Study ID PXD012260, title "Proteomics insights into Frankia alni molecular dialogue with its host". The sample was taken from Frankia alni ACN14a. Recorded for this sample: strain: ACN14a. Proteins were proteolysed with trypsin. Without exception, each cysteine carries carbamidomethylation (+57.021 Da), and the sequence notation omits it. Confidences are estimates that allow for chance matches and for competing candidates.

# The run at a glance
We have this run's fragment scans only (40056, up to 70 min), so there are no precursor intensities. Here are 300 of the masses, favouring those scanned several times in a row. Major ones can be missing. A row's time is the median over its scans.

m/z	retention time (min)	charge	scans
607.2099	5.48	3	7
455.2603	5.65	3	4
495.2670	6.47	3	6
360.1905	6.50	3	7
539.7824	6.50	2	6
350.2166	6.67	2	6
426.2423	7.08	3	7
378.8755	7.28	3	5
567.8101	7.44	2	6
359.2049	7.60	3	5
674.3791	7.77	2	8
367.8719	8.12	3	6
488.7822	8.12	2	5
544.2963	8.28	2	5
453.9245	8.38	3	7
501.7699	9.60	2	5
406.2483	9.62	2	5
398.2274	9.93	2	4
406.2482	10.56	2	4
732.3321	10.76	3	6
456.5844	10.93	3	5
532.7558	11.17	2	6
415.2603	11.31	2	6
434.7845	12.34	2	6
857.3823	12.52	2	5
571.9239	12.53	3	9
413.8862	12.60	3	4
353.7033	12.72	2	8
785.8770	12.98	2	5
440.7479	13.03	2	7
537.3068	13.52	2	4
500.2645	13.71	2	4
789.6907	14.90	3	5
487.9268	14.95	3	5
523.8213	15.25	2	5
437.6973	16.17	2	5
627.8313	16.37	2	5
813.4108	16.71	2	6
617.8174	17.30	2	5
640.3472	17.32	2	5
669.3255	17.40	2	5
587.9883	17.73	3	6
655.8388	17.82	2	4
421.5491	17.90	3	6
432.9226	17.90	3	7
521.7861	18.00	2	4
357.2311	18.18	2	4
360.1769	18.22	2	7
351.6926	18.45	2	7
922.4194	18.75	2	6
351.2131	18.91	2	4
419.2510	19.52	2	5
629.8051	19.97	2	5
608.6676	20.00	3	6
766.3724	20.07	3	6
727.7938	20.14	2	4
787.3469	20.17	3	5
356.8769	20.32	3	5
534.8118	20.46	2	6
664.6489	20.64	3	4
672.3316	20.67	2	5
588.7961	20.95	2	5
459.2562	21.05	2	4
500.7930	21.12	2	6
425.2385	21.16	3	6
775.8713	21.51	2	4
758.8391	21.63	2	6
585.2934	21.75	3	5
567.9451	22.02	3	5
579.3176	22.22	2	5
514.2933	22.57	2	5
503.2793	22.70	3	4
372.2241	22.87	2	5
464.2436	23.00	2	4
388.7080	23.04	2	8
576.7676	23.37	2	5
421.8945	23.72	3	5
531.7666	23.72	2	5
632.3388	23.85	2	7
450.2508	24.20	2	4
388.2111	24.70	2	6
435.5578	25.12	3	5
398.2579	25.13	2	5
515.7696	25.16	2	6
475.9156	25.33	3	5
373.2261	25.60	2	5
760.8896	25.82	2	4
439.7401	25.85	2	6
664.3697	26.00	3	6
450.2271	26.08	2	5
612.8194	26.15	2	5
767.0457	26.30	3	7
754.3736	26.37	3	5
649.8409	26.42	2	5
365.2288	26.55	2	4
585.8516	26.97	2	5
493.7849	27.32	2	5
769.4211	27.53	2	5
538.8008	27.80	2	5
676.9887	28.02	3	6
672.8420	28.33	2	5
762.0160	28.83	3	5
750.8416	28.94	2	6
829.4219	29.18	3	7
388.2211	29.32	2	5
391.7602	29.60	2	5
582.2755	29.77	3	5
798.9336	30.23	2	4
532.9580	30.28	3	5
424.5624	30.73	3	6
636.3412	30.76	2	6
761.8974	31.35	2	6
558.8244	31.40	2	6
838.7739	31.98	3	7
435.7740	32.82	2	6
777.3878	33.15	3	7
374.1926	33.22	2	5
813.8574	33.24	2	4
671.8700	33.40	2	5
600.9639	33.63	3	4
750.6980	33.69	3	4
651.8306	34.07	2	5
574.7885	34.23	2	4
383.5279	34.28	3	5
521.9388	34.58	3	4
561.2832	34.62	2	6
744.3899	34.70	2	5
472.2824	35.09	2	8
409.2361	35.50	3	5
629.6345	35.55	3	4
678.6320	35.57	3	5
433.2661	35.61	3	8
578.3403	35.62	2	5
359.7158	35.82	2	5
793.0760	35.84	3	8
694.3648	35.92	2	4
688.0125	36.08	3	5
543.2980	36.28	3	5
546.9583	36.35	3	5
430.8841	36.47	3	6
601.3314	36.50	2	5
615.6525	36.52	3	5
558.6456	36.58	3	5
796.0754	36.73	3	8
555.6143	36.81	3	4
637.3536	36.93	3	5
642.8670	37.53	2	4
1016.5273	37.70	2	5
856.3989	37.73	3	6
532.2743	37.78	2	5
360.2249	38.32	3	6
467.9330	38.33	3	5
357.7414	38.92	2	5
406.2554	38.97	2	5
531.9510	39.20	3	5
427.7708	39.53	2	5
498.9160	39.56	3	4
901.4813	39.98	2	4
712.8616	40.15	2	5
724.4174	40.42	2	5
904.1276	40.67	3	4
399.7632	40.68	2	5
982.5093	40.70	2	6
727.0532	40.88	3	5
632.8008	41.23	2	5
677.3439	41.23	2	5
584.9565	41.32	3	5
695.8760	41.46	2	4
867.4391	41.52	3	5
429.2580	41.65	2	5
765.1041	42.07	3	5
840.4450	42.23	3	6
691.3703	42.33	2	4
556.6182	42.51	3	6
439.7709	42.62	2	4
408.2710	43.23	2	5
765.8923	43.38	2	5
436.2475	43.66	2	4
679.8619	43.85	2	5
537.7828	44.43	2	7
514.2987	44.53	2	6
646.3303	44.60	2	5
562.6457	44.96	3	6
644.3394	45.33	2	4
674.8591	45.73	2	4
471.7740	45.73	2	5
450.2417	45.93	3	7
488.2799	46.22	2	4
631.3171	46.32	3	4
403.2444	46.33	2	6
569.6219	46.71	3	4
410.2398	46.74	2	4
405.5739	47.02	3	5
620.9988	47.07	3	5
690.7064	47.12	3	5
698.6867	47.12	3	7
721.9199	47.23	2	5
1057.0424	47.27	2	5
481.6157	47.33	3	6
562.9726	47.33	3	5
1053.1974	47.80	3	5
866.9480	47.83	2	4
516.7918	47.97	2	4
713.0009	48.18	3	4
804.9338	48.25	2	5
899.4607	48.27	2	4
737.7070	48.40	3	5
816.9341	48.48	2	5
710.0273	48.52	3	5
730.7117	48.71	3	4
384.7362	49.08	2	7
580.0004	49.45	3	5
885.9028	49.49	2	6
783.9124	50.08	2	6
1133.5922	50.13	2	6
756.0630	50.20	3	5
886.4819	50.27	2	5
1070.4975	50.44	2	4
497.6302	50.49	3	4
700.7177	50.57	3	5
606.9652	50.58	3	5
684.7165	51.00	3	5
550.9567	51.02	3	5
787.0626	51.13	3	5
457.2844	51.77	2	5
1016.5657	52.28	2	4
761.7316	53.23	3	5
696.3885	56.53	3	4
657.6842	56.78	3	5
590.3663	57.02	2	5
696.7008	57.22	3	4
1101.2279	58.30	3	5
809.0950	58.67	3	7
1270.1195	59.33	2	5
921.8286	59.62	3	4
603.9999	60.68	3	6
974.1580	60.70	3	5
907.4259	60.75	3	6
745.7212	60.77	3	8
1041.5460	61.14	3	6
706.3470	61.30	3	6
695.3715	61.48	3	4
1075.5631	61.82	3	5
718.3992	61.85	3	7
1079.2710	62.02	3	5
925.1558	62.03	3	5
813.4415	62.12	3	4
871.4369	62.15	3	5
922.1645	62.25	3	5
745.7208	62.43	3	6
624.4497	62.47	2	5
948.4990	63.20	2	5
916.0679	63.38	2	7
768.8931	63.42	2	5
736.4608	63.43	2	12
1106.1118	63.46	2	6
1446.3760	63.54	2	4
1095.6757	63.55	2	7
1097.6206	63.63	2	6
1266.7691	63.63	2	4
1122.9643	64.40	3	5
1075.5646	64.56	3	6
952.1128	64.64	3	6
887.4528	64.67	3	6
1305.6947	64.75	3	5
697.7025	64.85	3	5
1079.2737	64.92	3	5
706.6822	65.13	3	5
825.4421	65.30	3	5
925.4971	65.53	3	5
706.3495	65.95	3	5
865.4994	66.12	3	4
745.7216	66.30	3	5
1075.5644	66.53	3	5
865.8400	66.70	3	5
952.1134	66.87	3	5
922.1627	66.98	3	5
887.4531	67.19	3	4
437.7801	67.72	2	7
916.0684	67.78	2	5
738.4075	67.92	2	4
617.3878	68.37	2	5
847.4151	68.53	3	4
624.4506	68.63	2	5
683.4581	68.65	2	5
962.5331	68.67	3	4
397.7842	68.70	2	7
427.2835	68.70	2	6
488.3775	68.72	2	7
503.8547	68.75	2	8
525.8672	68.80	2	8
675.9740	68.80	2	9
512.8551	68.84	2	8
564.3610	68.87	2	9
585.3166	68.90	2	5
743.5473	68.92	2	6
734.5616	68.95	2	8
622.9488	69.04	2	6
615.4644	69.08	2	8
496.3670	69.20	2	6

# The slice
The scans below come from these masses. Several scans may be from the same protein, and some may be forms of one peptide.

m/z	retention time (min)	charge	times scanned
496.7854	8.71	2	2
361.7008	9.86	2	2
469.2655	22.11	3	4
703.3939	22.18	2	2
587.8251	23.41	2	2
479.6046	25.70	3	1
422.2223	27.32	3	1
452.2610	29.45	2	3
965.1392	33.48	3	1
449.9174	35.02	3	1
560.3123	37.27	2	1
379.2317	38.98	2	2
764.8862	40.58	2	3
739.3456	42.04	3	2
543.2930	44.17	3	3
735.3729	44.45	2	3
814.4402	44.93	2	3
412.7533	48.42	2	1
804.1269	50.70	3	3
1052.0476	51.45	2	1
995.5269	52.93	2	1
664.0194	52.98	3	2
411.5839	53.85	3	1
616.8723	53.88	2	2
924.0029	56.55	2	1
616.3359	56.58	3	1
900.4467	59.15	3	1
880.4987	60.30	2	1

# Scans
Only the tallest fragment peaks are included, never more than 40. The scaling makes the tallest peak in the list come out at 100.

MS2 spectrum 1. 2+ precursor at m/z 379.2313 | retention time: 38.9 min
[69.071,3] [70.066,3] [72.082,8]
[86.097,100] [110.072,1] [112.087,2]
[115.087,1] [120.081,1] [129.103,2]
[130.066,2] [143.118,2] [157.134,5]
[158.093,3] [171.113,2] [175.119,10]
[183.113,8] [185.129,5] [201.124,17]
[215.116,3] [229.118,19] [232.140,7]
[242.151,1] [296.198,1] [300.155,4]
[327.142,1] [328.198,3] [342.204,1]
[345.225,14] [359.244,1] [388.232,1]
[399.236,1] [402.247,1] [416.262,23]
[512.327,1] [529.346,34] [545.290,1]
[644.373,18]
Explained peaks: 175.119: y1 +R | 232.140: y2 +G | 345.225: y3 +L | 416.262: y4 +A | 529.346: y5 +L | 644.373: y6 +D | 229.118: b2 +ID | 342.204: b3 +L | 158.093: y1-NH3 | 215.116: y2-NH3 | 328.198: y3-NH3 | 399.236: y4-NH3 | 201.124: a2 | 143.118: internal LG-CO | 157.134: internal LA-CO | 171.113: internal LG | 185.129: internal LA | 242.151: internal ALG | 300.155: internal DLA | 86.097: Imm-L/I | 112.087: Imm-R-NH3
Candidate sequences:
  IDLALGR [99%]

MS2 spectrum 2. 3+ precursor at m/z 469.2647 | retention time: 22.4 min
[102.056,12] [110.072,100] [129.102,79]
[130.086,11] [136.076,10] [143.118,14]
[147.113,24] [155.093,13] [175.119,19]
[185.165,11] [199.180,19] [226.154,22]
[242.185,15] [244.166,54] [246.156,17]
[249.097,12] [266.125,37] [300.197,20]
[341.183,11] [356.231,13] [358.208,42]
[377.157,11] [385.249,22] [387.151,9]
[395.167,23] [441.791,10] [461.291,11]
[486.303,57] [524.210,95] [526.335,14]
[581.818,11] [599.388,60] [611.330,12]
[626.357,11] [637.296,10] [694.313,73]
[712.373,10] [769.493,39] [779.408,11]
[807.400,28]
Explained peaks: 147.113: y1 +K | 244.166: y2 +P | 358.208: y3 +N | 486.303: y4 +K | 599.388: y5 +I | 300.197: y5++ | 769.493: y7 +GL | 385.249: y7++ | 441.791: y8++ +L | 266.125: b2 +HQ | 395.167: b3 +E | 524.210: b4 +E | 637.296: b5 +L | 694.313: b6 +G | 807.400: b7 +L | 581.818: b10++ +IKN | 129.102: y1-H2O | 130.086: y1-NH3 | 226.154: y2-H2O | 341.183: y3-NH3 | 626.357: y11-NH3++ | 249.097: b2-NH3 | 377.157: b3-H2O | 779.408: a7 | 242.185: internal IK | 356.231: internal IKN | 387.151: internal QEE | 102.056: Imm-E | 110.072: Imm-H
Candidate sequences:
  HQEELGLIKNPK [99%]

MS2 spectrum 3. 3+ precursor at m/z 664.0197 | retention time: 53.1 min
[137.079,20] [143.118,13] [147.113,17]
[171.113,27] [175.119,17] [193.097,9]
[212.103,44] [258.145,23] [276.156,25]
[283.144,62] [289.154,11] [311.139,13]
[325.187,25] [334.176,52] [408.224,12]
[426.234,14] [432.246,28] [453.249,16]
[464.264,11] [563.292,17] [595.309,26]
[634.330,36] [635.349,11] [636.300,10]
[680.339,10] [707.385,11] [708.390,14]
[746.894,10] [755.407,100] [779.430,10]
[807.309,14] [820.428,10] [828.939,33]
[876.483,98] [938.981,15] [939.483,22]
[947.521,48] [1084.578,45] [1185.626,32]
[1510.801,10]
Explained peaks: 147.113: y1 +K | 276.156: y2 +E | 432.246: y4 +GV | 595.309: y5 +Y | 708.390: y6 +L | 779.430: y7 +A | 876.483: y8 +P | 947.521: y9 +A | 1084.578: y10 +H | 1185.626: y11 +T | 755.407: y14++ +PNL | 828.939: y15++ +F | 938.981: y17++ +GY | 171.113: b2 +LG | 334.176: b3 +Y | 258.145: y2-H2O | 289.154: y5-H2O++ | 746.894: y14-NH3++ | 820.428: y15-NH3++ | 143.118: a2 | 212.103: internal PN | 283.144: internal YF-CO | 311.139: internal YF | 325.187: internal PNL | 426.234: internal PNLT | 563.292: internal PNLTH | 634.330: internal PNLTHA | 939.483: y17++ isotope
Candidate sequences:
  LGYFPNLTHAPALYGVEK [99%]

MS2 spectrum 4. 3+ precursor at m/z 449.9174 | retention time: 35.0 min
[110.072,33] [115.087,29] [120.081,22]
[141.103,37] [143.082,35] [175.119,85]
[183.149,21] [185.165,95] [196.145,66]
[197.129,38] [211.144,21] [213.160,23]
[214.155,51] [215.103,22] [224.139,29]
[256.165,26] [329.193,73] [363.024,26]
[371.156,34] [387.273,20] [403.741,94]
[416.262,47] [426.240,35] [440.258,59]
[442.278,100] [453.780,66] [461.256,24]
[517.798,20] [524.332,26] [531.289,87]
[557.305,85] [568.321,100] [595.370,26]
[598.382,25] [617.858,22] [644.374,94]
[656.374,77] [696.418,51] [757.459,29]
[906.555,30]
Explained peaks: 175.119: y1 +R | 387.273: y3 +VL | 524.332: y4 +H | 595.370: y5 +A | 696.418: y6 +T | 906.555: y8 +PL | 453.780: y8++ | 426.240: y12+++ | 141.103: a2 | 110.072: Imm-H
Candidate sequences:
  APGTDPLTAHVLR [99%]

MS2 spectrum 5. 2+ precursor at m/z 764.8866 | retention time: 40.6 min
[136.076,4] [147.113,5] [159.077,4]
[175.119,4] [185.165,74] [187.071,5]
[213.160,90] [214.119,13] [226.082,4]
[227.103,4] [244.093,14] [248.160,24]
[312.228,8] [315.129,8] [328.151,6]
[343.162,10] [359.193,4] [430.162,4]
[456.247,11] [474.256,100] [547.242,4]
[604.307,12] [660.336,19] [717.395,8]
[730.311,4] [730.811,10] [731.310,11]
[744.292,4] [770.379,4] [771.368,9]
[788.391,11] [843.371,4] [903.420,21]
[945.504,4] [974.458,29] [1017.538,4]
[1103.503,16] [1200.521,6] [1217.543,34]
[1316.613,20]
Explained peaks: 147.113: y1 +K | 248.160: y2 +T | 474.256: y4 +PE | 660.336: y5 +W | 788.391: y6 +Q | 903.420: y7 +D | 974.458: y8 +A | 1103.503: y9 +E | 1217.543: y10 +N | 1316.613: y11 +V | 213.160: b2 +VL | 312.228: b3 +V | 359.193: y3-H2O | 456.247: y4-H2O | 770.379: y6-H2O | 771.368: y6-NH3 | 1200.521: y10-NH3 | 185.165: a2 | 159.077: internal AD-CO | 187.071: internal AD | 214.119: internal VN | 226.082: internal NE-H2O | 227.103: internal PE | 244.093: internal NE | 315.129: internal NEA | 328.151: internal PET | 343.162: internal VNE
Candidate sequences:
  VLVNEADQWPETK [99%]

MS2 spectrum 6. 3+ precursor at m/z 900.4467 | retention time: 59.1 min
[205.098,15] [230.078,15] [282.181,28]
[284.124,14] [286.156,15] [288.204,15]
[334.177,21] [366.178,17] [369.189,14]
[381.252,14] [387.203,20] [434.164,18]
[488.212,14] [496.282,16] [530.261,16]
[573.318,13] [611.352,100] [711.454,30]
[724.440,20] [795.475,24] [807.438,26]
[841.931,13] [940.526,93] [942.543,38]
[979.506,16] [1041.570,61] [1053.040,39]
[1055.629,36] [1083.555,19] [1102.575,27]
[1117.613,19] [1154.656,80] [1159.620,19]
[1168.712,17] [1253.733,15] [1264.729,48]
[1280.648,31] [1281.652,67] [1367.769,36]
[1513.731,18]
Explained peaks: 288.204: y2 +LR | 611.352: y5 +PPE | 724.440: y6 +L | 795.475: y7 +A | 942.543: y8 +F | 1055.629: y9 +L | 1168.712: y10 +L | 1083.555: y19++ | 205.098: b2 +GF | 434.164: b4 +ND | 282.181: internal ALP
Candidate sequences:
  GFNDVEEVTSADEHLLFALPPELR isolated at M+1 [70%]
  GFN[Deamidated]DVEEVTSADEHLLFALPPELR [20%]
Either deamidation, or the instrument picked a heavier isotope.

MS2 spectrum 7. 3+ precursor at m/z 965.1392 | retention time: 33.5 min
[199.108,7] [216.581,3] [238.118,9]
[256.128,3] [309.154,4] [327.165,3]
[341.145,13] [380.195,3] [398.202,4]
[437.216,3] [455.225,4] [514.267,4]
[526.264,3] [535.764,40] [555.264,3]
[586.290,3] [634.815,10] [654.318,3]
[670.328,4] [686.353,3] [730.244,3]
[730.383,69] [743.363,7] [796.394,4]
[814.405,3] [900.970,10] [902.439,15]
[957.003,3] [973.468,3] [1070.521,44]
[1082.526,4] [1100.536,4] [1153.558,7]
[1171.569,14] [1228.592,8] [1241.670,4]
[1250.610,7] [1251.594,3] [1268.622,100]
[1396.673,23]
Explained peaks: 730.383: y7 | 902.439: y9 +GD | 973.468: y10 +A | 1070.521: y11 +P | 535.764: y11++ | 586.290: y12++ +T | 1268.622: y13 +P | 634.815: y13++ | 670.328: y14++ +A | 1396.673: y15 +G | 514.267: b7 | 743.363: b10 +SAA | 814.405: b11 +A | 1100.536: b15 | 1171.569: b16 +A | 1228.592: b17 +G | 1250.610: y13-H2O | 1251.594: y13-NH3 | 654.318: b9-H2O | 796.394: b11-H2O | 1082.526: b15-H2O | 1153.558: b16-H2O | 199.108: internal PT | 238.118: internal GPT-H2O | 256.128: internal GPT | 327.165: internal AGPT | 341.145: internal PAGD | 398.202: internal PTAGA
Candidate sequences:
  GIAGSAGSAAAGSAAAGPTAGAPTPAGDPTASQAR [90%]

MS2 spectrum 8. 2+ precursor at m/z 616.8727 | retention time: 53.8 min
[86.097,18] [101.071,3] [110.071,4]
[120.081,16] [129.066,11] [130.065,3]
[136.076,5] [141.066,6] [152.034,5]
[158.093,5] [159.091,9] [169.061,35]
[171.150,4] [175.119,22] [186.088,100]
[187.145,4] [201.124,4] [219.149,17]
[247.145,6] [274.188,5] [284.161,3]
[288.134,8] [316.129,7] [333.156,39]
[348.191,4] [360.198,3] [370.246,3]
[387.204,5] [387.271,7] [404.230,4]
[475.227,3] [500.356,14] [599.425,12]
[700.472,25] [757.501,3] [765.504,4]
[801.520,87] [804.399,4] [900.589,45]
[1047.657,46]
Explained peaks: 175.119: y1 +R | 274.188: y2 +V | 387.271: y3 +L | 500.356: y4 +L | 599.425: y5 +V | 700.472: y6 +T | 801.520: y7 +T | 900.589: y8 +V | 1047.657: y9 +F | 186.088: b2 +GQ | 333.156: b3 +F | 370.246: y3-NH3 | 169.061: b2-NH3 | 316.129: b3-NH3 | 158.093: a2 | 201.124: internal VT | 219.149: internal FV-CO | 247.145: internal FV | 348.191: internal FVT | 86.097: Imm-L/I | 101.071: Imm-Q | 120.081: Imm-F
Candidate sequences:
  GQFVTTVLLVR [99%]

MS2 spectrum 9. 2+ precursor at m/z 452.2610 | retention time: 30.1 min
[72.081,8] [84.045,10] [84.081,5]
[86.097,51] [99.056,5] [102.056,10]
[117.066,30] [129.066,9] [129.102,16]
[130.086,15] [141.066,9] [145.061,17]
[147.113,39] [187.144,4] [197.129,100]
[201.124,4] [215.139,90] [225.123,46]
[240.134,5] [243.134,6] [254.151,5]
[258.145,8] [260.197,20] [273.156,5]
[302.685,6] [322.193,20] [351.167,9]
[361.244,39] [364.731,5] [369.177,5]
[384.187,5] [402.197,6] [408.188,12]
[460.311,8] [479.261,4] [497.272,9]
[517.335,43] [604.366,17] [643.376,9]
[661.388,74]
Explained peaks: 147.113: y1 +K | 260.197: y2 +L | 361.244: y3 +T | 460.311: y4 +V | 517.335: y5 +G | 604.366: y6 +S | 302.685: y6++ | 661.388: y7 +G | 243.134: b2 +EL | 129.102: y1-H2O | 130.086: y1-NH3 | 643.376: y7-H2O | 322.193: y7-H2O++ | 225.123: b2-H2O | 369.177: b4-H2O | 102.056: a1 | 215.139: a2 | 117.066: internal GS-CO | 145.061: internal GS | 201.124: internal VT | 240.134: internal LGS-H2O | 258.145: internal LGS | 72.081: Imm-V | 84.045: Imm-E-H2O | 84.081: Imm-K-NH3 | 86.097: Imm-L/I
Candidate sequences:
  ELGSGVTLK [99%]

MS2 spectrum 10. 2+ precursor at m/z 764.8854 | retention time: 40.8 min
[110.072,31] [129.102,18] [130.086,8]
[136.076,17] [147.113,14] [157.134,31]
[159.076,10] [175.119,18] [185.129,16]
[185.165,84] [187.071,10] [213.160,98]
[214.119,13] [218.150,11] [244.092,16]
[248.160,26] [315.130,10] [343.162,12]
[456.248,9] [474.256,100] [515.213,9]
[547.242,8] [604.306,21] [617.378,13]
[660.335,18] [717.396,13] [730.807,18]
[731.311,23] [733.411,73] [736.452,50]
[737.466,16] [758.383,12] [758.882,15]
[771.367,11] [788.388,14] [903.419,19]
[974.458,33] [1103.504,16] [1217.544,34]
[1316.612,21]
Same precursor as scan 5 and at about the same time. Shared peaks include that scan's y4, y5, y6, y7, y8, y9, y10 and y11.
Explained peaks: 147.113: y1 +K | 248.160: y2 +T | 474.256: y4 +PE | 660.335: y5 +W | 788.388: y6 +Q | 903.419: y7 +D | 974.458: y8 +A | 1103.504: y9 +E | 1217.544: y10 +N | 1316.612: y11 +V | 213.160: b2 +VL | 129.102: y1-H2O | 130.086: y1-NH3 | 456.248: y4-H2O | 771.367: y6-NH3 | 185.165: a2 | 159.076: internal AD-CO | 187.071: internal AD | 214.119: internal VN | 244.092: internal NE | 315.130: internal NEA | 343.162: internal VNE
Candidate sequences:
  VLVNEADQWPETK [99%]

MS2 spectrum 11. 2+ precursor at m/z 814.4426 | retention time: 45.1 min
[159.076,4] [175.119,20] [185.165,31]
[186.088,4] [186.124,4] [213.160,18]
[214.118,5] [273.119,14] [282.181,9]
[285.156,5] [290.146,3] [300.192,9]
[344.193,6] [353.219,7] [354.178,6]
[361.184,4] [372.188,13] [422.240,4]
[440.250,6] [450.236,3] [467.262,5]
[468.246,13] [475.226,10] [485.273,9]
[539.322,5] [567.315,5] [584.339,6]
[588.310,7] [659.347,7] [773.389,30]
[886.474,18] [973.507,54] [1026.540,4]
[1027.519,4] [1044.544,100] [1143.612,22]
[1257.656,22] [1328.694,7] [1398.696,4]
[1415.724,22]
Explained peaks: 175.119: y1 +R | 290.146: y2 +D | 361.184: y3 +A | 475.226: y4 +N | 588.310: y5 +L | 659.347: y6 +A | 773.389: y7 +N | 886.474: y8 +I | 973.507: y9 +S | 1044.544: y10 +A | 1143.612: y11 +V | 1257.656: y12 +N | 1328.694: y13 +A | 1415.724: y14 +S | 213.160: b2 +LV | 300.192: b3 +S | 485.273: b5 +AN | 584.339: b6 +V | 273.119: y2-NH3 | 1026.540: y10-H2O | 1027.519: y10-NH3 | 1398.696: y14-NH3 | 282.181: b3-H2O | 353.219: b4-H2O | 467.262: b5-H2O | 468.246: b5-NH3 | 567.315: b6-NH3 | 185.165: a2 | 159.076: internal SA | 186.088: internal AN | 186.124: internal NV-CO | 214.118: internal NV | 285.156: internal ANV | 372.188: internal VSAN
Candidate sequences:
  LVSANVASINALNADR [99%]

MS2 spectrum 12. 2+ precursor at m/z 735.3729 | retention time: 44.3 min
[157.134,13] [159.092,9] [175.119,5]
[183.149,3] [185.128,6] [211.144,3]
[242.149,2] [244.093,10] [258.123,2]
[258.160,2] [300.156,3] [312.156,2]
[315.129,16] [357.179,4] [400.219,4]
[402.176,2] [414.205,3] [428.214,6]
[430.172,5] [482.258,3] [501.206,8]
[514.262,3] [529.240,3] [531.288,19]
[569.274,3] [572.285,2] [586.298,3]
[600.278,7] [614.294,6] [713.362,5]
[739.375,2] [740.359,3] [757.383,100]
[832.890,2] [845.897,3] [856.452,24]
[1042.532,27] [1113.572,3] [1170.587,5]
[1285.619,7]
Explained peaks: 175.119: y1 +R | 531.288: y5 | 757.383: y7 +PE | 856.452: y8 +V | 1042.532: y9 +W | 1113.572: y10 +A | 1170.587: y11 +G | 1285.619: y12 +D | 185.128: b2 +AI | 300.156: b3 +D | 357.179: b4 +G | 428.214: b5 +A | 614.294: b6 +W | 713.362: b7 +V | 514.262: y5-NH3 | 739.375: y7-H2O | 740.359: y7-NH3 | 157.134: a2 | 400.219: a5 | 586.298: a6 | 244.093: internal DGA | 258.123: internal AW | 430.172: internal DGAW | 159.092: Imm-W
Candidate sequences:
  AIDGAWVPEPTASR [99%]

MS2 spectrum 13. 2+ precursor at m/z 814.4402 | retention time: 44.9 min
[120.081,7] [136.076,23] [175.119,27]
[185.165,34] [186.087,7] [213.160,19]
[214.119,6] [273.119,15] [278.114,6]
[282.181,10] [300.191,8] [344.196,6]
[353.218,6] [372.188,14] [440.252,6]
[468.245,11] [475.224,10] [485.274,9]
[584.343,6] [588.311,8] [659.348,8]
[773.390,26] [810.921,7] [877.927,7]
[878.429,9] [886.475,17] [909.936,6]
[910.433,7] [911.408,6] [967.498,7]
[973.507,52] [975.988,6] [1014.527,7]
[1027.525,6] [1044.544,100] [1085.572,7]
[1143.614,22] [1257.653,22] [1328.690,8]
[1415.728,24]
Same precursor as scan 11 and at about the same time. Shared peaks include scan 11's y7, y8, y9, y10, y11, y12, y13 and y14.
Explained peaks: 175.119: y1 +R | 475.224: y4 +NAD | 588.311: y5 +L | 659.348: y6 +A | 773.390: y7 +N | 886.475: y8 +I | 973.507: y9 +S | 1044.544: y10 +A | 1143.614: y11 +V | 1257.653: y12 +N | 1328.690: y13 +A | 1415.728: y14 +S | 213.160: b2 +LV | 300.191: b3 +S | 485.274: b5 +AN | 584.343: b6 +V | 273.119: y2-NH3 | 1027.525: y10-NH3 | 282.181: b3-H2O | 353.218: b4-H2O | 468.245: b5-NH3 | 185.165: a2 | 186.087: internal AN | 214.119: internal NV | 372.188: internal VSAN
Candidate sequences:
  LVSANVASINALNADR [99%]

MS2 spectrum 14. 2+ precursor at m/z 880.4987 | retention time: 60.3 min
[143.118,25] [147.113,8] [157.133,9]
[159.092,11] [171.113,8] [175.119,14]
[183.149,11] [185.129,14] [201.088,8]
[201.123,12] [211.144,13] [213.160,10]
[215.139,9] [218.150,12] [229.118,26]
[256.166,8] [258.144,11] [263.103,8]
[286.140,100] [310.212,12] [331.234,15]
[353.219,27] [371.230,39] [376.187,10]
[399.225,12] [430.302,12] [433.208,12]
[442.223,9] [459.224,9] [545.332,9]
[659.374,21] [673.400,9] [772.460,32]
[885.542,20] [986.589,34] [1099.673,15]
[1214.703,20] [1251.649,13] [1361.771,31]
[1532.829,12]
Explained peaks: 147.113: y1 +K | 218.150: y2 +A | 331.234: y3 +L | 430.302: y4 +V | 545.332: y5 +D | 659.374: y6 +N | 772.460: y7 +L | 885.542: y8 +I | 986.589: y9 +T | 1099.673: y10 +L | 1214.703: y11 +D | 1361.771: y12 +F | 229.118: b2 +LD | 286.140: b3 +G | 399.225: b4 +I | 201.123: a2 | 258.144: a3 | 371.230: a4 | 143.118: internal GI-CO | 157.133: internal LA-CO | 171.113: internal GI | 185.129: internal LA | 213.160: internal VL | 215.139: internal LT | 263.103: internal FD | 376.187: internal IFD | 433.208: internal DGIF
Candidate sequences:
  LDGIFDLTILNDVLAK [99%]

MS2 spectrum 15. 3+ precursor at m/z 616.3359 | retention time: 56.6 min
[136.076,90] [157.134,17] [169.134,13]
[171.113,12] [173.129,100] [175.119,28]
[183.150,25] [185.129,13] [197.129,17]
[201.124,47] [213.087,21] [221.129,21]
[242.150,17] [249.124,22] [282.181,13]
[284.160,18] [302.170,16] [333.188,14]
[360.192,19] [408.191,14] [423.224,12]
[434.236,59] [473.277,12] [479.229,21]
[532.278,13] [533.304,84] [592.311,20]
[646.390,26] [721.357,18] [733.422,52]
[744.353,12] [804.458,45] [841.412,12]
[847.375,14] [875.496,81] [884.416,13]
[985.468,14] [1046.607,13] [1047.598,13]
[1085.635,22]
Explained peaks: 175.119: y1 +R | 333.188: y3 +SA | 434.236: y4 +T | 533.304: y5 +V | 646.390: y6 +L | 733.422: y7 +S | 804.458: y8 +A | 875.496: y9 +A | 1085.635: y11 +PI | 201.124: b2 +SL | 302.170: b3 +T | 284.160: b3-H2O | 532.278: b5-H2O | 744.353: b7-H2O | 841.412: b8-H2O | 173.129: a2 | 157.134: internal IA-CO | 185.129: internal IA | 213.087: internal PD | 221.129: internal TF-CO | 249.124: internal TF | 282.181: internal PIA | 423.224: internal PDPI
Candidate sequences:
  SLTFTPDPIAASLVTSAR [99%]

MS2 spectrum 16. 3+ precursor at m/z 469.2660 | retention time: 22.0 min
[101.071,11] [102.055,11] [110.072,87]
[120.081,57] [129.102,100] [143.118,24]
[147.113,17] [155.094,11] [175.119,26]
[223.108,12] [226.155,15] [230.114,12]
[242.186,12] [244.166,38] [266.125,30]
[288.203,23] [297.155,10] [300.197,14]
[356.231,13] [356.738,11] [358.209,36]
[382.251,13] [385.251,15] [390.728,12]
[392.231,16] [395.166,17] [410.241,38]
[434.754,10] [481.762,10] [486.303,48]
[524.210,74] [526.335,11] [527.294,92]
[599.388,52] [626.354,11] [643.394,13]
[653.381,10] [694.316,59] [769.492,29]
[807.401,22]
The same precursor as scan 2 and at about the same time. Recurring here: scan 2's y1, y2, y3, y4, y5, y5++, y7 and y7++.
Explained peaks: 147.113: y1 +K | 244.166: y2 +P | 358.209: y3 +N | 486.303: y4 +K | 599.388: y5 +I | 300.197: y5++ | 356.738: y6++ +L | 769.492: y7 +G | 385.251: y7++ | 266.125: b2 +HQ | 395.166: b3 +E | 524.210: b4 +E | 694.316: b6 +LG | 807.401: b7 +L | 129.102: y1-H2O | 226.155: y2-H2O | 626.354: y11-NH3++ | 242.186: internal IK | 356.231: internal IKN | 101.071: Imm-Q | 102.055: Imm-E | 110.072: Imm-H
Candidate sequences:
  HQEELGLIKNPK [99%]

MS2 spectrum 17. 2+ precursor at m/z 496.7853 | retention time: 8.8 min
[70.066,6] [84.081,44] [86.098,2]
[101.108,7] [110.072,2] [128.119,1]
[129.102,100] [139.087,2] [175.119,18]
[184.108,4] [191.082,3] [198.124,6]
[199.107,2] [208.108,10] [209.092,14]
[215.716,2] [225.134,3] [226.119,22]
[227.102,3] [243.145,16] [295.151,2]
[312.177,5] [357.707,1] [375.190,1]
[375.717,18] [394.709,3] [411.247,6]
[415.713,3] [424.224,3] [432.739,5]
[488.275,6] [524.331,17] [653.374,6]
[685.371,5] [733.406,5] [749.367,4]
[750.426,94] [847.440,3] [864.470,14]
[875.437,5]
Explained peaks: 175.119: y1 +R | 312.177: y2 +H | 411.247: y3 +V | 524.331: y4 +I | 653.374: y5 +E | 750.426: y6 +P | 375.717: y6++ | 864.470: y7 +N | 432.739: y7++ | 243.145: b2 +KN | 295.151: y2-NH3 | 733.406: y6-NH3 | 847.440: y7-NH3 | 424.224: y7-NH3++ | 225.134: b2-H2O | 226.119: b2-NH3 | 101.108: a1 | 488.275: prec-NH3++ | 199.107: internal PE-CO | 209.092: internal PE-H2O | 227.102: internal PE | 70.066: Imm-P | 84.081: Imm-K-NH3 | 86.098: Imm-L/I | 110.072: Imm-H
Candidate sequences:
  KNPEIVHR [99%]

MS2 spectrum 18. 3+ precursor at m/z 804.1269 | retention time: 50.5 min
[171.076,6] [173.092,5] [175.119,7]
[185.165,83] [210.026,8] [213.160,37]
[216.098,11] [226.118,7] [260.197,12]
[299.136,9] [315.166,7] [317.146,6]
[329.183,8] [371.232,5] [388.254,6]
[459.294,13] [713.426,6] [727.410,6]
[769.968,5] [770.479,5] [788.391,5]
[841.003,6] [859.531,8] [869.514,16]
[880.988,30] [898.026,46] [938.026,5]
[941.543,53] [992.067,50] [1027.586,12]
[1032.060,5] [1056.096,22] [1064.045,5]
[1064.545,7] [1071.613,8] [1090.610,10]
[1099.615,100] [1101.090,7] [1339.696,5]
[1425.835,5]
Explained peaks: 260.197: y2 +LK | 388.254: y3 +Q | 459.294: y4 +A | 859.531: y8 | 1071.613: y10 +PD | 1425.835: y13 +VVR | 713.426: y13++ | 769.968: y14++ +L | 841.003: y16++ +AA | 869.514: y17++ +G | 898.026: y18++ +G | 941.543: y19++ +S | 992.067: y20++ +T | 1027.586: y21++ +A | 1056.096: y22++ +G | 1099.615: y23++ +S | 213.160: b2 +IV | 371.232: y3-NH3 | 1090.610: y23-H2O++ | 185.165: a2 | 173.092: internal AT | 216.098: internal SGA | 315.166: internal VSGA | 317.146: internal SGAT
Candidate sequences:
  IVSGATSGGAALVVRPDITSVAQLK [99%]

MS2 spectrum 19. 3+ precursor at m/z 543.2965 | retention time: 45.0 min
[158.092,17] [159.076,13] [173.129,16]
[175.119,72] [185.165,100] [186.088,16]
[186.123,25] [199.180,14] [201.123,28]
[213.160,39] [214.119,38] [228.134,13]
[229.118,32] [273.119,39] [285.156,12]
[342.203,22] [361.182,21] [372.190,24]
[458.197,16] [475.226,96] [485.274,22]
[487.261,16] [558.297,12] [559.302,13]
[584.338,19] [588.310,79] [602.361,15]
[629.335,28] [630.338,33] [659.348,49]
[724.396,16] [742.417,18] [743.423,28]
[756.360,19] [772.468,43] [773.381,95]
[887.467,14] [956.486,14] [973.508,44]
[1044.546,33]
Same neutral mass as scan 13, in a different charge state and at about the same time. Recurring here: scan 13's b6, y1, y4, y5, y6, y7, y9 and y10.
Explained peaks: 175.119: y1 +R | 361.182: y3 +AD | 475.226: y4 +N | 588.310: y5 +L | 659.348: y6 +A | 773.381: y7 +N | 973.508: y9 +SI | 487.261: y9++ | 1044.546: y10 +A | 629.335: y12++ +NV | 213.160: b2 +LV | 485.274: b5 +SAN | 584.338: b6 +V | 742.417: b8 +AS | 158.092: y1-NH3 | 273.119: y2-NH3 | 458.197: y4-NH3 | 756.360: y7-NH3 | 956.486: y9-NH3 | 724.396: b8-H2O | 185.165: a2 | 159.076: internal SA | 173.129: internal SI-CO | 186.088: internal AN | 186.123: internal NV-CO | 201.123: internal SI | 214.119: internal NV | 228.134: internal IN | 285.156: internal ANV | 372.190: internal VSAN
Candidate sequences:
  LVSANVASINALNADR [99%]

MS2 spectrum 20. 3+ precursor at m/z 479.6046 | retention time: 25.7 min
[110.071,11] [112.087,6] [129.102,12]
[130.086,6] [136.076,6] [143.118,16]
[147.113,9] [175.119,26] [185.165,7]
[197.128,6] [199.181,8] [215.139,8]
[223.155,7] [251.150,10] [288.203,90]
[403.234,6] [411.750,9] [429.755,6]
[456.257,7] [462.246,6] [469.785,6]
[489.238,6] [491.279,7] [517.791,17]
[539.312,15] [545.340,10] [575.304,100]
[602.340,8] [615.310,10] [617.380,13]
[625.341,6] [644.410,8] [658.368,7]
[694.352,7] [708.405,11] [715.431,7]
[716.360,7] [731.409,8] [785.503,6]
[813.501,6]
Explained peaks: 175.119: y1 +R | 288.203: y2 +I | 403.234: y3 +D | 615.310: y5 +PD | 491.279: y8++ +PLR | 456.257: b4 | 411.750: b7++ +PLR | 517.791: b9++ +PD | 575.304: b10++ +D | 625.341: y10-NH3++ | 143.118: a2 | 694.352: internal PLRPDD | 112.087: Imm-R-NH3
Candidate sequences:
  GIREPLRPDDIR [90%]

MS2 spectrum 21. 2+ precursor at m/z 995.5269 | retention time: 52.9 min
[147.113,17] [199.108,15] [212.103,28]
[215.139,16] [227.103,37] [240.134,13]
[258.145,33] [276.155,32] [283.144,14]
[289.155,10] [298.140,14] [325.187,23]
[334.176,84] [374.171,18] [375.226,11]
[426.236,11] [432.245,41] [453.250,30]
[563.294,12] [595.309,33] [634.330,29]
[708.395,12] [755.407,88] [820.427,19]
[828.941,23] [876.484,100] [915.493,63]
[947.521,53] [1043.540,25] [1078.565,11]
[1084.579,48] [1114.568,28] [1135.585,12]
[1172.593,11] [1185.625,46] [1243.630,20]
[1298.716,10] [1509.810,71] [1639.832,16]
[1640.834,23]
Same neutral mass as scan 3, in a different charge state and at about the same time. Recurring here: scan 3's y5, y6, y8, y9, y10, y11, y14++ and y15++.
Explained peaks: 147.113: y1 +K | 276.155: y2 +E | 375.226: y3 +V | 432.245: y4 +G | 595.309: y5 +Y | 708.395: y6 +L | 876.484: y8 +PA | 947.521: y9 +A | 1084.579: y10 +H | 1185.625: y11 +T | 1298.716: y12 +L | 1509.810: y14 +PN | 755.407: y14++ | 828.941: y15++ +F | 334.176: b3 +LGY | 1043.540: b9 | 1114.568: b10 +A | 258.145: y2-H2O | 820.427: y15-NH3++ | 212.103: internal PN | 215.139: internal LT | 240.134: internal APA | 325.187: internal PNL | 426.236: internal PNLT | 563.294: internal PNLTH | 634.330: internal PNLTHA
Candidate sequences:
  LGYFPNLTHAPALYGVEK [99%]

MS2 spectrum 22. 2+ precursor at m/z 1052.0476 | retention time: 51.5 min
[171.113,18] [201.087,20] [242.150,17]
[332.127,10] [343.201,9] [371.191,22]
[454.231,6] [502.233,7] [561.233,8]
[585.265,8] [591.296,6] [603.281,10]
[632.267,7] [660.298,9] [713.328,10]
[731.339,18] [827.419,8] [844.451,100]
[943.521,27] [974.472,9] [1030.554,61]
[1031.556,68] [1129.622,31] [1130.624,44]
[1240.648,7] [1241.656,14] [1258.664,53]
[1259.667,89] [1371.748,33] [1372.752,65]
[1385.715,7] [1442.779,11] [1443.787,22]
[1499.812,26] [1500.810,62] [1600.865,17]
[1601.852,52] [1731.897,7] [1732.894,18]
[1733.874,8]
Explained peaks: 591.296: y6 | 844.451: y8 +PR | 943.521: y9 +V | 1030.554: y10 +S | 1129.622: y11 +V | 1258.664: y12 +E | 1371.748: y13 +I | 1442.779: y14 +A | 1499.812: y15 +G | 1600.865: y16 +T | 1731.897: y17 +M | 171.113: b2 +AV | 242.150: b3 +A | 371.191: b4 +E | 502.233: b5 +M | 603.281: b6 +T | 660.298: b7 +G | 731.339: b8 +A | 827.419: y8-NH3 | 585.265: b6-H2O | 713.328: b8-H2O | 201.087: internal AE | 332.127: internal AEM | 1031.556: y10 isotope | 1130.624: y11 isotope | 1259.667: y12 isotope | 1372.752: y13 isotope | 1443.787: y14 isotope | 1500.810: y15 isotope | 1732.894: y17 isotope
Candidate sequences:
  AVAEMTGAIEVSVPRPVSSTT isolated at M+1 [90%]

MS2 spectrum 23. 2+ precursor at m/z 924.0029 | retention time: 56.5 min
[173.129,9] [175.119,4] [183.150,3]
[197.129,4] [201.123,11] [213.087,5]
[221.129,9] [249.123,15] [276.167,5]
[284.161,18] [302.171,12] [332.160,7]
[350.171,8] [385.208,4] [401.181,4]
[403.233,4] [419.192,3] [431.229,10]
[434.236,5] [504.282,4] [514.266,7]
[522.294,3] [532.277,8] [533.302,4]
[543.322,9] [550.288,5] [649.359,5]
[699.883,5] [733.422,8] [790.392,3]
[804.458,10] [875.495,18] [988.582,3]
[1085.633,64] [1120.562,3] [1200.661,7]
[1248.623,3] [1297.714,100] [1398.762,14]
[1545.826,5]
The same neutral mass as scan 15, in a different charge state and at about the same time. Shared peaks include that scan's b3, y1, y4, y5, y7, y8, y9 and y11.
Explained peaks: 175.119: y1 +R | 434.236: y4 +TSA | 533.302: y5 +V | 733.422: y7 +SL | 804.458: y8 +A | 875.495: y9 +A | 988.582: y10 +I | 1085.633: y11 +P | 543.322: y11++ | 1200.661: y12 +D | 1297.714: y13 +P | 649.359: y13++ | 1398.762: y14 +T | 699.883: y14++ | 1545.826: y15 +F | 201.123: b2 +SL | 302.171: b3 +T | 550.288: b5 +FT | 284.161: b3-H2O | 431.229: b4-H2O | 532.277: b5-H2O | 173.129: a2 | 522.294: a5 | 213.087: internal PD | 221.129: internal TF-CO | 249.123: internal TF | 332.160: internal TFT-H2O | 350.171: internal TFT
Candidate sequences:
  SLTFTPDPIAASLVTSAR [99%]

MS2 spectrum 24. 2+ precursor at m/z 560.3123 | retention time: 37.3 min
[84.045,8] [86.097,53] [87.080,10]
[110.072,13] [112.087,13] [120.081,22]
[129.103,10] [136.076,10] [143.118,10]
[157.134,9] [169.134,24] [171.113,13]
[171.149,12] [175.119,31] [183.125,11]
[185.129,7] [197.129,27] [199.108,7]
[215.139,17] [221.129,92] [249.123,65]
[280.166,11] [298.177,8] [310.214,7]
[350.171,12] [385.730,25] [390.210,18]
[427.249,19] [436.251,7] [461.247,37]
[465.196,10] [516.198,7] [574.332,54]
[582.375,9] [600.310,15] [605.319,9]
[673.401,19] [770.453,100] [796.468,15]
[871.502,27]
Explained peaks: 175.119: y1 +R | 390.210: y4 +GAS | 461.247: y5 +A | 574.332: y6 +I | 673.401: y7 +V | 770.453: y8 +P | 385.730: y8++ | 871.502: y9 +T | 436.251: y9++ | 249.123: b2 +TF | 350.171: b3 +T | 427.249: y9-H2O++ | 221.129: a2 | 157.134: internal IA-CO | 169.134: internal PV-CO | 171.113: internal TP-CO | 185.129: internal IA | 197.129: internal PV | 199.108: internal TP | 280.166: internal TPV-H2O | 298.177: internal TPV | 310.214: internal PVI | 86.097: Imm-L/I | 112.087: Imm-R-NH3 | 120.081: Imm-F
Candidate sequences:
  TFTPVIAGASR [99%]

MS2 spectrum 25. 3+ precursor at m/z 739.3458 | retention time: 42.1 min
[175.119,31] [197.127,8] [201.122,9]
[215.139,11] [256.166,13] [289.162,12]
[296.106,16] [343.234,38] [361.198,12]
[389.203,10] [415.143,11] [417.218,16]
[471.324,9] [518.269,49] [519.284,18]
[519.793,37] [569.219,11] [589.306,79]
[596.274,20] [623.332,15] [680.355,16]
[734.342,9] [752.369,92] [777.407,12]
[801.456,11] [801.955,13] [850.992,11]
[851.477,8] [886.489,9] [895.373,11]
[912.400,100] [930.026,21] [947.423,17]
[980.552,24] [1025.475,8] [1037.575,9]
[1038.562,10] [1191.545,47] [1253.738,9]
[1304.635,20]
Explained peaks: 175.119: y1 +R | 289.162: y2 +N | 417.218: y3 +Q | 518.269: y4 +T | 589.306: y5 +A | 752.369: y6 +Y | 912.400: y7 +C | 1025.475: y8 +I | 623.332: b5 | 680.355: b6 +G | 777.407: b7 +P | 389.203: b7++ | 1191.545: b11 | 596.274: b11++ | 1304.635: b12 +I | 895.373: y7-NH3
Candidate sequences:
  FPHLQGPPSDDICYATQNR [99%]

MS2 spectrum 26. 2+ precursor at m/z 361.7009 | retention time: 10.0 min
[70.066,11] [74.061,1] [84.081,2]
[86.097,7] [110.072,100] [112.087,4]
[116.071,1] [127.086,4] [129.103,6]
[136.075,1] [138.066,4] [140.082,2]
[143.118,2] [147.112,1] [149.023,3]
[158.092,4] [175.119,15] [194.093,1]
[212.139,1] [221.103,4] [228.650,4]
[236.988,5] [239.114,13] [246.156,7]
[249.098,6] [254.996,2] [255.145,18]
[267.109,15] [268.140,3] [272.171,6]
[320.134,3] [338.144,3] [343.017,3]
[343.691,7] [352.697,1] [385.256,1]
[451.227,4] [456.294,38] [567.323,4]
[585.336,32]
Explained peaks: none
Candidate sequences: unidentified

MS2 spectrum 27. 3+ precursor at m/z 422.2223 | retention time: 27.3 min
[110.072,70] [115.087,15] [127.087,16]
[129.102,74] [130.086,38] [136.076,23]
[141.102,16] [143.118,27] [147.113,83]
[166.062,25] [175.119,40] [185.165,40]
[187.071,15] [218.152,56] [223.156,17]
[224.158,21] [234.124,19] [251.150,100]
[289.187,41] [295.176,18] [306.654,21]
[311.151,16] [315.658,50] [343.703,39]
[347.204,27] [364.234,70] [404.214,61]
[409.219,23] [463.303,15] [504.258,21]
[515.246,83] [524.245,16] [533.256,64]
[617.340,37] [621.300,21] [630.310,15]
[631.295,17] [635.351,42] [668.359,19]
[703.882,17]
Explained peaks: 147.113: y1 +K | 218.152: y2 +A | 289.187: y3 +A | 404.214: y4 +D | 533.256: y5 +E | 630.310: y6 +P | 315.658: y6++ | 251.150: b2 +IH | 364.234: b3 +L | 463.303: b4 +V | 635.351: b6 +DG | 129.102: y1-H2O | 130.086: y1-NH3 | 515.246: y5-H2O | 306.654: y6-H2O++ | 617.340: b6-H2O | 223.156: a2 | 187.071: internal DA | 110.072: Imm-H
Candidate sequences:
  IHLVDGPEDAAK [99%]

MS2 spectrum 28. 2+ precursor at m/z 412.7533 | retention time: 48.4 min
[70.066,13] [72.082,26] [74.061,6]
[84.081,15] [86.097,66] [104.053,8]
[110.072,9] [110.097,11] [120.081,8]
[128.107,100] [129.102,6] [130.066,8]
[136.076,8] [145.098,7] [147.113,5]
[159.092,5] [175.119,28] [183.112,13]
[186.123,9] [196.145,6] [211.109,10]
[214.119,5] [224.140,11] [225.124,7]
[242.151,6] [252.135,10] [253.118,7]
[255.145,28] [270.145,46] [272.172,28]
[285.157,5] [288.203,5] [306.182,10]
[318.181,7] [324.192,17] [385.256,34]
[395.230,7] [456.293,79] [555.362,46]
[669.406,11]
Explained peaks: 175.119: y1 +R | 272.172: y2 +P | 385.256: y3 +L | 242.151: b3 +LGA | 255.145: y2-NH3 | 224.140: b3-H2O | 252.135: internal ATP-H2O | 270.145: internal ATP | 70.066: Imm-P | 74.061: Imm-T | 86.097: Imm-L/I
Candidate sequences:
  LGATPLPR [35%]

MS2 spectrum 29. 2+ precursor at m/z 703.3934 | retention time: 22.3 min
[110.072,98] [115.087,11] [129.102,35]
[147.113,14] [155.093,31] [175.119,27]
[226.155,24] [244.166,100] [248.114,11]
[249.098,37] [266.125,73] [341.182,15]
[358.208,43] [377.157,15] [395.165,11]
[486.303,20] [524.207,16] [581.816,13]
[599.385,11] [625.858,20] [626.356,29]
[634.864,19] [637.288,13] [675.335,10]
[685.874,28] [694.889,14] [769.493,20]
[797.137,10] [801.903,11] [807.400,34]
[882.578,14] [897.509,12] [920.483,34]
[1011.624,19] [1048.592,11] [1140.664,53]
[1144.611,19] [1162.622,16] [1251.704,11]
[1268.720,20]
Same neutral mass as scan 2, at another charge and at about the same time. Shared peaks include that scan's b7, b10++, y1, y2, y3, y4, y5 and y7.
Explained peaks: 147.113: y1 +K | 244.166: y2 +P | 358.208: y3 +N | 486.303: y4 +K | 599.385: y5 +I | 769.493: y7 +GL | 882.578: y8 +L | 1011.624: y9 +E | 1140.664: y10 +E | 1268.720: y11 +Q | 634.864: y11++ | 266.125: b2 +HQ | 395.165: b3 +E | 524.207: b4 +E | 807.400: b7 +LGL | 920.483: b8 +I | 1162.622: b10 +KN | 581.816: b10++ | 129.102: y1-H2O | 226.155: y2-H2O | 341.182: y3-NH3 | 1251.704: y11-NH3 | 625.858: y11-H2O++ | 626.356: y11-NH3++ | 248.114: b2-H2O | 249.098: b2-NH3 | 377.157: b3-H2O | 1144.611: b10-H2O | 110.072: Imm-H
Candidate sequences:
  HQEELGLIKNPK [99%]

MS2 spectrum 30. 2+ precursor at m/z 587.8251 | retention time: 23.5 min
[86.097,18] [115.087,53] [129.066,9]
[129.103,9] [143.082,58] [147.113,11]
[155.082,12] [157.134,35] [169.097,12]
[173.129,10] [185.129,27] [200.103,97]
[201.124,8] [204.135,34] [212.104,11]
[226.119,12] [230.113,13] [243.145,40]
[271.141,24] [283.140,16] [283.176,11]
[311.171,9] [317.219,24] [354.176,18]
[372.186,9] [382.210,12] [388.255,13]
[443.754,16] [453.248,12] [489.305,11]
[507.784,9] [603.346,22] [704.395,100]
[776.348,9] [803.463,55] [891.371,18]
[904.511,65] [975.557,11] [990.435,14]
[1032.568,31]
Explained peaks: 147.113: y1 +K | 204.135: y2 +G | 317.219: y3 +L | 388.255: y4 +A | 489.305: y5 +T | 603.346: y6 +N | 704.395: y7 +T | 803.463: y8 +V | 904.511: y9 +T | 975.557: y10 +A | 1032.568: y11 +G | 143.082: b2 +AA | 200.103: b3 +G | 271.141: b4 +A | 372.186: b5 +T | 129.103: y1-H2O | 443.754: y9-H2O++ | 507.784: y11-H2O++ | 354.176: b5-H2O | 453.248: b6-H2O | 115.087: a2 | 243.145: a4 | 129.066: internal AG | 157.134: internal AL-CO | 173.129: internal TV-CO | 185.129: internal AL | 201.124: internal TV | 212.104: internal GAT-H2O | 230.113: internal GAT | 86.097: Imm-L/I
Candidate sequences:
  AAGATVTNTALGK [99%]

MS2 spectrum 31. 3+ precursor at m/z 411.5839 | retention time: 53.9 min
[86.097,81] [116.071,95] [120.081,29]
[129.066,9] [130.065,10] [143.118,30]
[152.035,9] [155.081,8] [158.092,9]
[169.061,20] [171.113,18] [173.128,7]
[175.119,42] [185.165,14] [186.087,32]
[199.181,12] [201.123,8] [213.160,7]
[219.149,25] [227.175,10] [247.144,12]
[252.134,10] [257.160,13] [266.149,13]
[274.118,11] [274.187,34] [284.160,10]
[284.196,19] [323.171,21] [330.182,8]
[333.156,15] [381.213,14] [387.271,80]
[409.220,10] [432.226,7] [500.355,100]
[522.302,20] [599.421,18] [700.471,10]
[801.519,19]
The same neutral mass as scan 8, at another charge and at about the same time. Shared peaks include that scan's b3, y1, y2, y3, y4, y5, y6 and y7.
Explained peaks: 175.119: y1 +R | 274.187: y2 +V | 387.271: y3 +L | 500.355: y4 +L | 599.421: y5 +V | 700.471: y6 +T | 801.519: y7 +T | 186.087: b2 +GQ | 333.156: b3 +F | 432.226: b4 +V | 257.160: y2-NH3 | 169.061: b2-NH3 | 158.092: a2 | 173.128: internal VT-CO | 185.165: internal VL-CO | 199.181: internal LL-CO | 201.123: internal VT | 213.160: internal VL | 219.149: internal FV-CO | 227.175: internal LL | 247.144: internal FV | 86.097: Imm-L/I | 120.081: Imm-F
Candidate sequences:
  GQFVTTVLLVR [99%]

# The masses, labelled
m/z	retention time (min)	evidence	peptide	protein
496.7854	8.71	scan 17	KNPEIVHR	Conserved membrane protein (Q0RDR4)
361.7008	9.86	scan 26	not assigned	-
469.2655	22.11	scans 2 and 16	HQEELGLIKNPK	Conserved membrane protein (Q0RDR4)
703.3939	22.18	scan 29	HQEELGLIKNPK	Conserved membrane protein (Q0RDR4)
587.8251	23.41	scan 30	AAGATVTNTALGK	Conserved membrane protein (Q0RDR4)
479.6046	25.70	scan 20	GIREPLRPDDIR	Monooxygenase with luciferase-like ATPase activity (Q0RIK2)
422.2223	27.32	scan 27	IHLVDGPEDAAK	ispH
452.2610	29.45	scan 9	ELGSGVTLK	Conserved membrane protein (Q0RDR4)
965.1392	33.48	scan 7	GIAGSAGSAAAGSAAAGPTAGAPTPAGDPTASQAR	VTT domain-containing protein (Q0RUM5)
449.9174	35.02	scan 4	APGTDPLTAHVLR	Monooxygenase with luciferase-like ATPase activity (Q0RIK2)
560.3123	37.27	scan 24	TFTPVIAGASR	VTT domain-containing protein (Q0RUM5)
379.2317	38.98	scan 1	IDLALGR	Monooxygenase with luciferase-like ATPase activity (Q0RIK2)
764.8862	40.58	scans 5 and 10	VLVNEADQWPETK	Conserved membrane protein (Q0RDR4)
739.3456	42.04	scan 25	FPHLQGPPSDDICYATQNR	ispH
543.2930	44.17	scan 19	LVSANVASINALNADR	Conserved membrane protein (Q0RDR4)
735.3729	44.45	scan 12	AIDGAWVPEPTASR	Conserved membrane protein (Q0RDR4)
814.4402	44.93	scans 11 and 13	LVSANVASINALNADR	Conserved membrane protein (Q0RDR4)
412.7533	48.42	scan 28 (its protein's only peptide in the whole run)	LGATPLPR (only a guess)	Transport permease protein (Q0RH23), if the peptide is right (rests on one peptide)
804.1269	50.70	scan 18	IVSGATSGGAALVVRPDITSVAQLK	Conserved membrane protein (Q0RDR4)
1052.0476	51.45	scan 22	AVAEMTGAIEVSVPRPVSSTT isolated at M+1	DNA-binding protein (Q0REH5)
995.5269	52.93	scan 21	LGYFPNLTHAPALYGVEK	Conserved membrane protein (Q0RDR4)
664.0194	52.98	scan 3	LGYFPNLTHAPALYGVEK	Conserved membrane protein (Q0RDR4)
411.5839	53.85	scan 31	GQFVTTVLLVR	Conserved membrane protein (Q0RDR4)
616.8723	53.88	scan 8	GQFVTTVLLVR	Conserved membrane protein (Q0RDR4)
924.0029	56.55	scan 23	SLTFTPDPIAASLVTSAR	Conserved membrane protein (Q0RDR4)
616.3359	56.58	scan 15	SLTFTPDPIAASLVTSAR	Conserved membrane protein (Q0RDR4)
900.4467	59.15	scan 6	GFNDVEEVTSADEHLLFALPPELR isolated at M+1 (uncertain)	ispH
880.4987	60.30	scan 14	LDGIFDLTILNDVLAK	Conserved membrane protein (Q0RDR4)

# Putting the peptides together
- Scans 1, 4 and 20: 3 peptides of Monooxygenase with luciferase-like ATPase activity (FRAAL4024, Q0RIK2). These scans cover residues 108-127 and 259-270 of its 339 residues.
- Scans 2, 3, 5, 8, 9, 10, 11, 12, 13, 14, 15, 16, 17, 18, 19, 21, 23, 29, 30 and 31: 12 peptides of Conserved membrane protein (FRAAL5770, Q0RDR4). These scans cover residues 7-24, 30-38, 81-105, 159-172, 180-203, 209-245 and 262-307 of its 316 residues.
- Scans 6, 25 and 27: 3 peptides of 4-hydroxy-3-methylbut-2-enyl diphosphate reductase (ispH, Q0RCQ1). These scans cover residues 162-173, 206-224 and 308-331 of its 344 residues.
- Scans 7 and 24: 2 peptides of VTT domain-containing protein (FRAAL0031, Q0RUM5). These scans cover residues 141-151 and 218-252 of its 305 residues.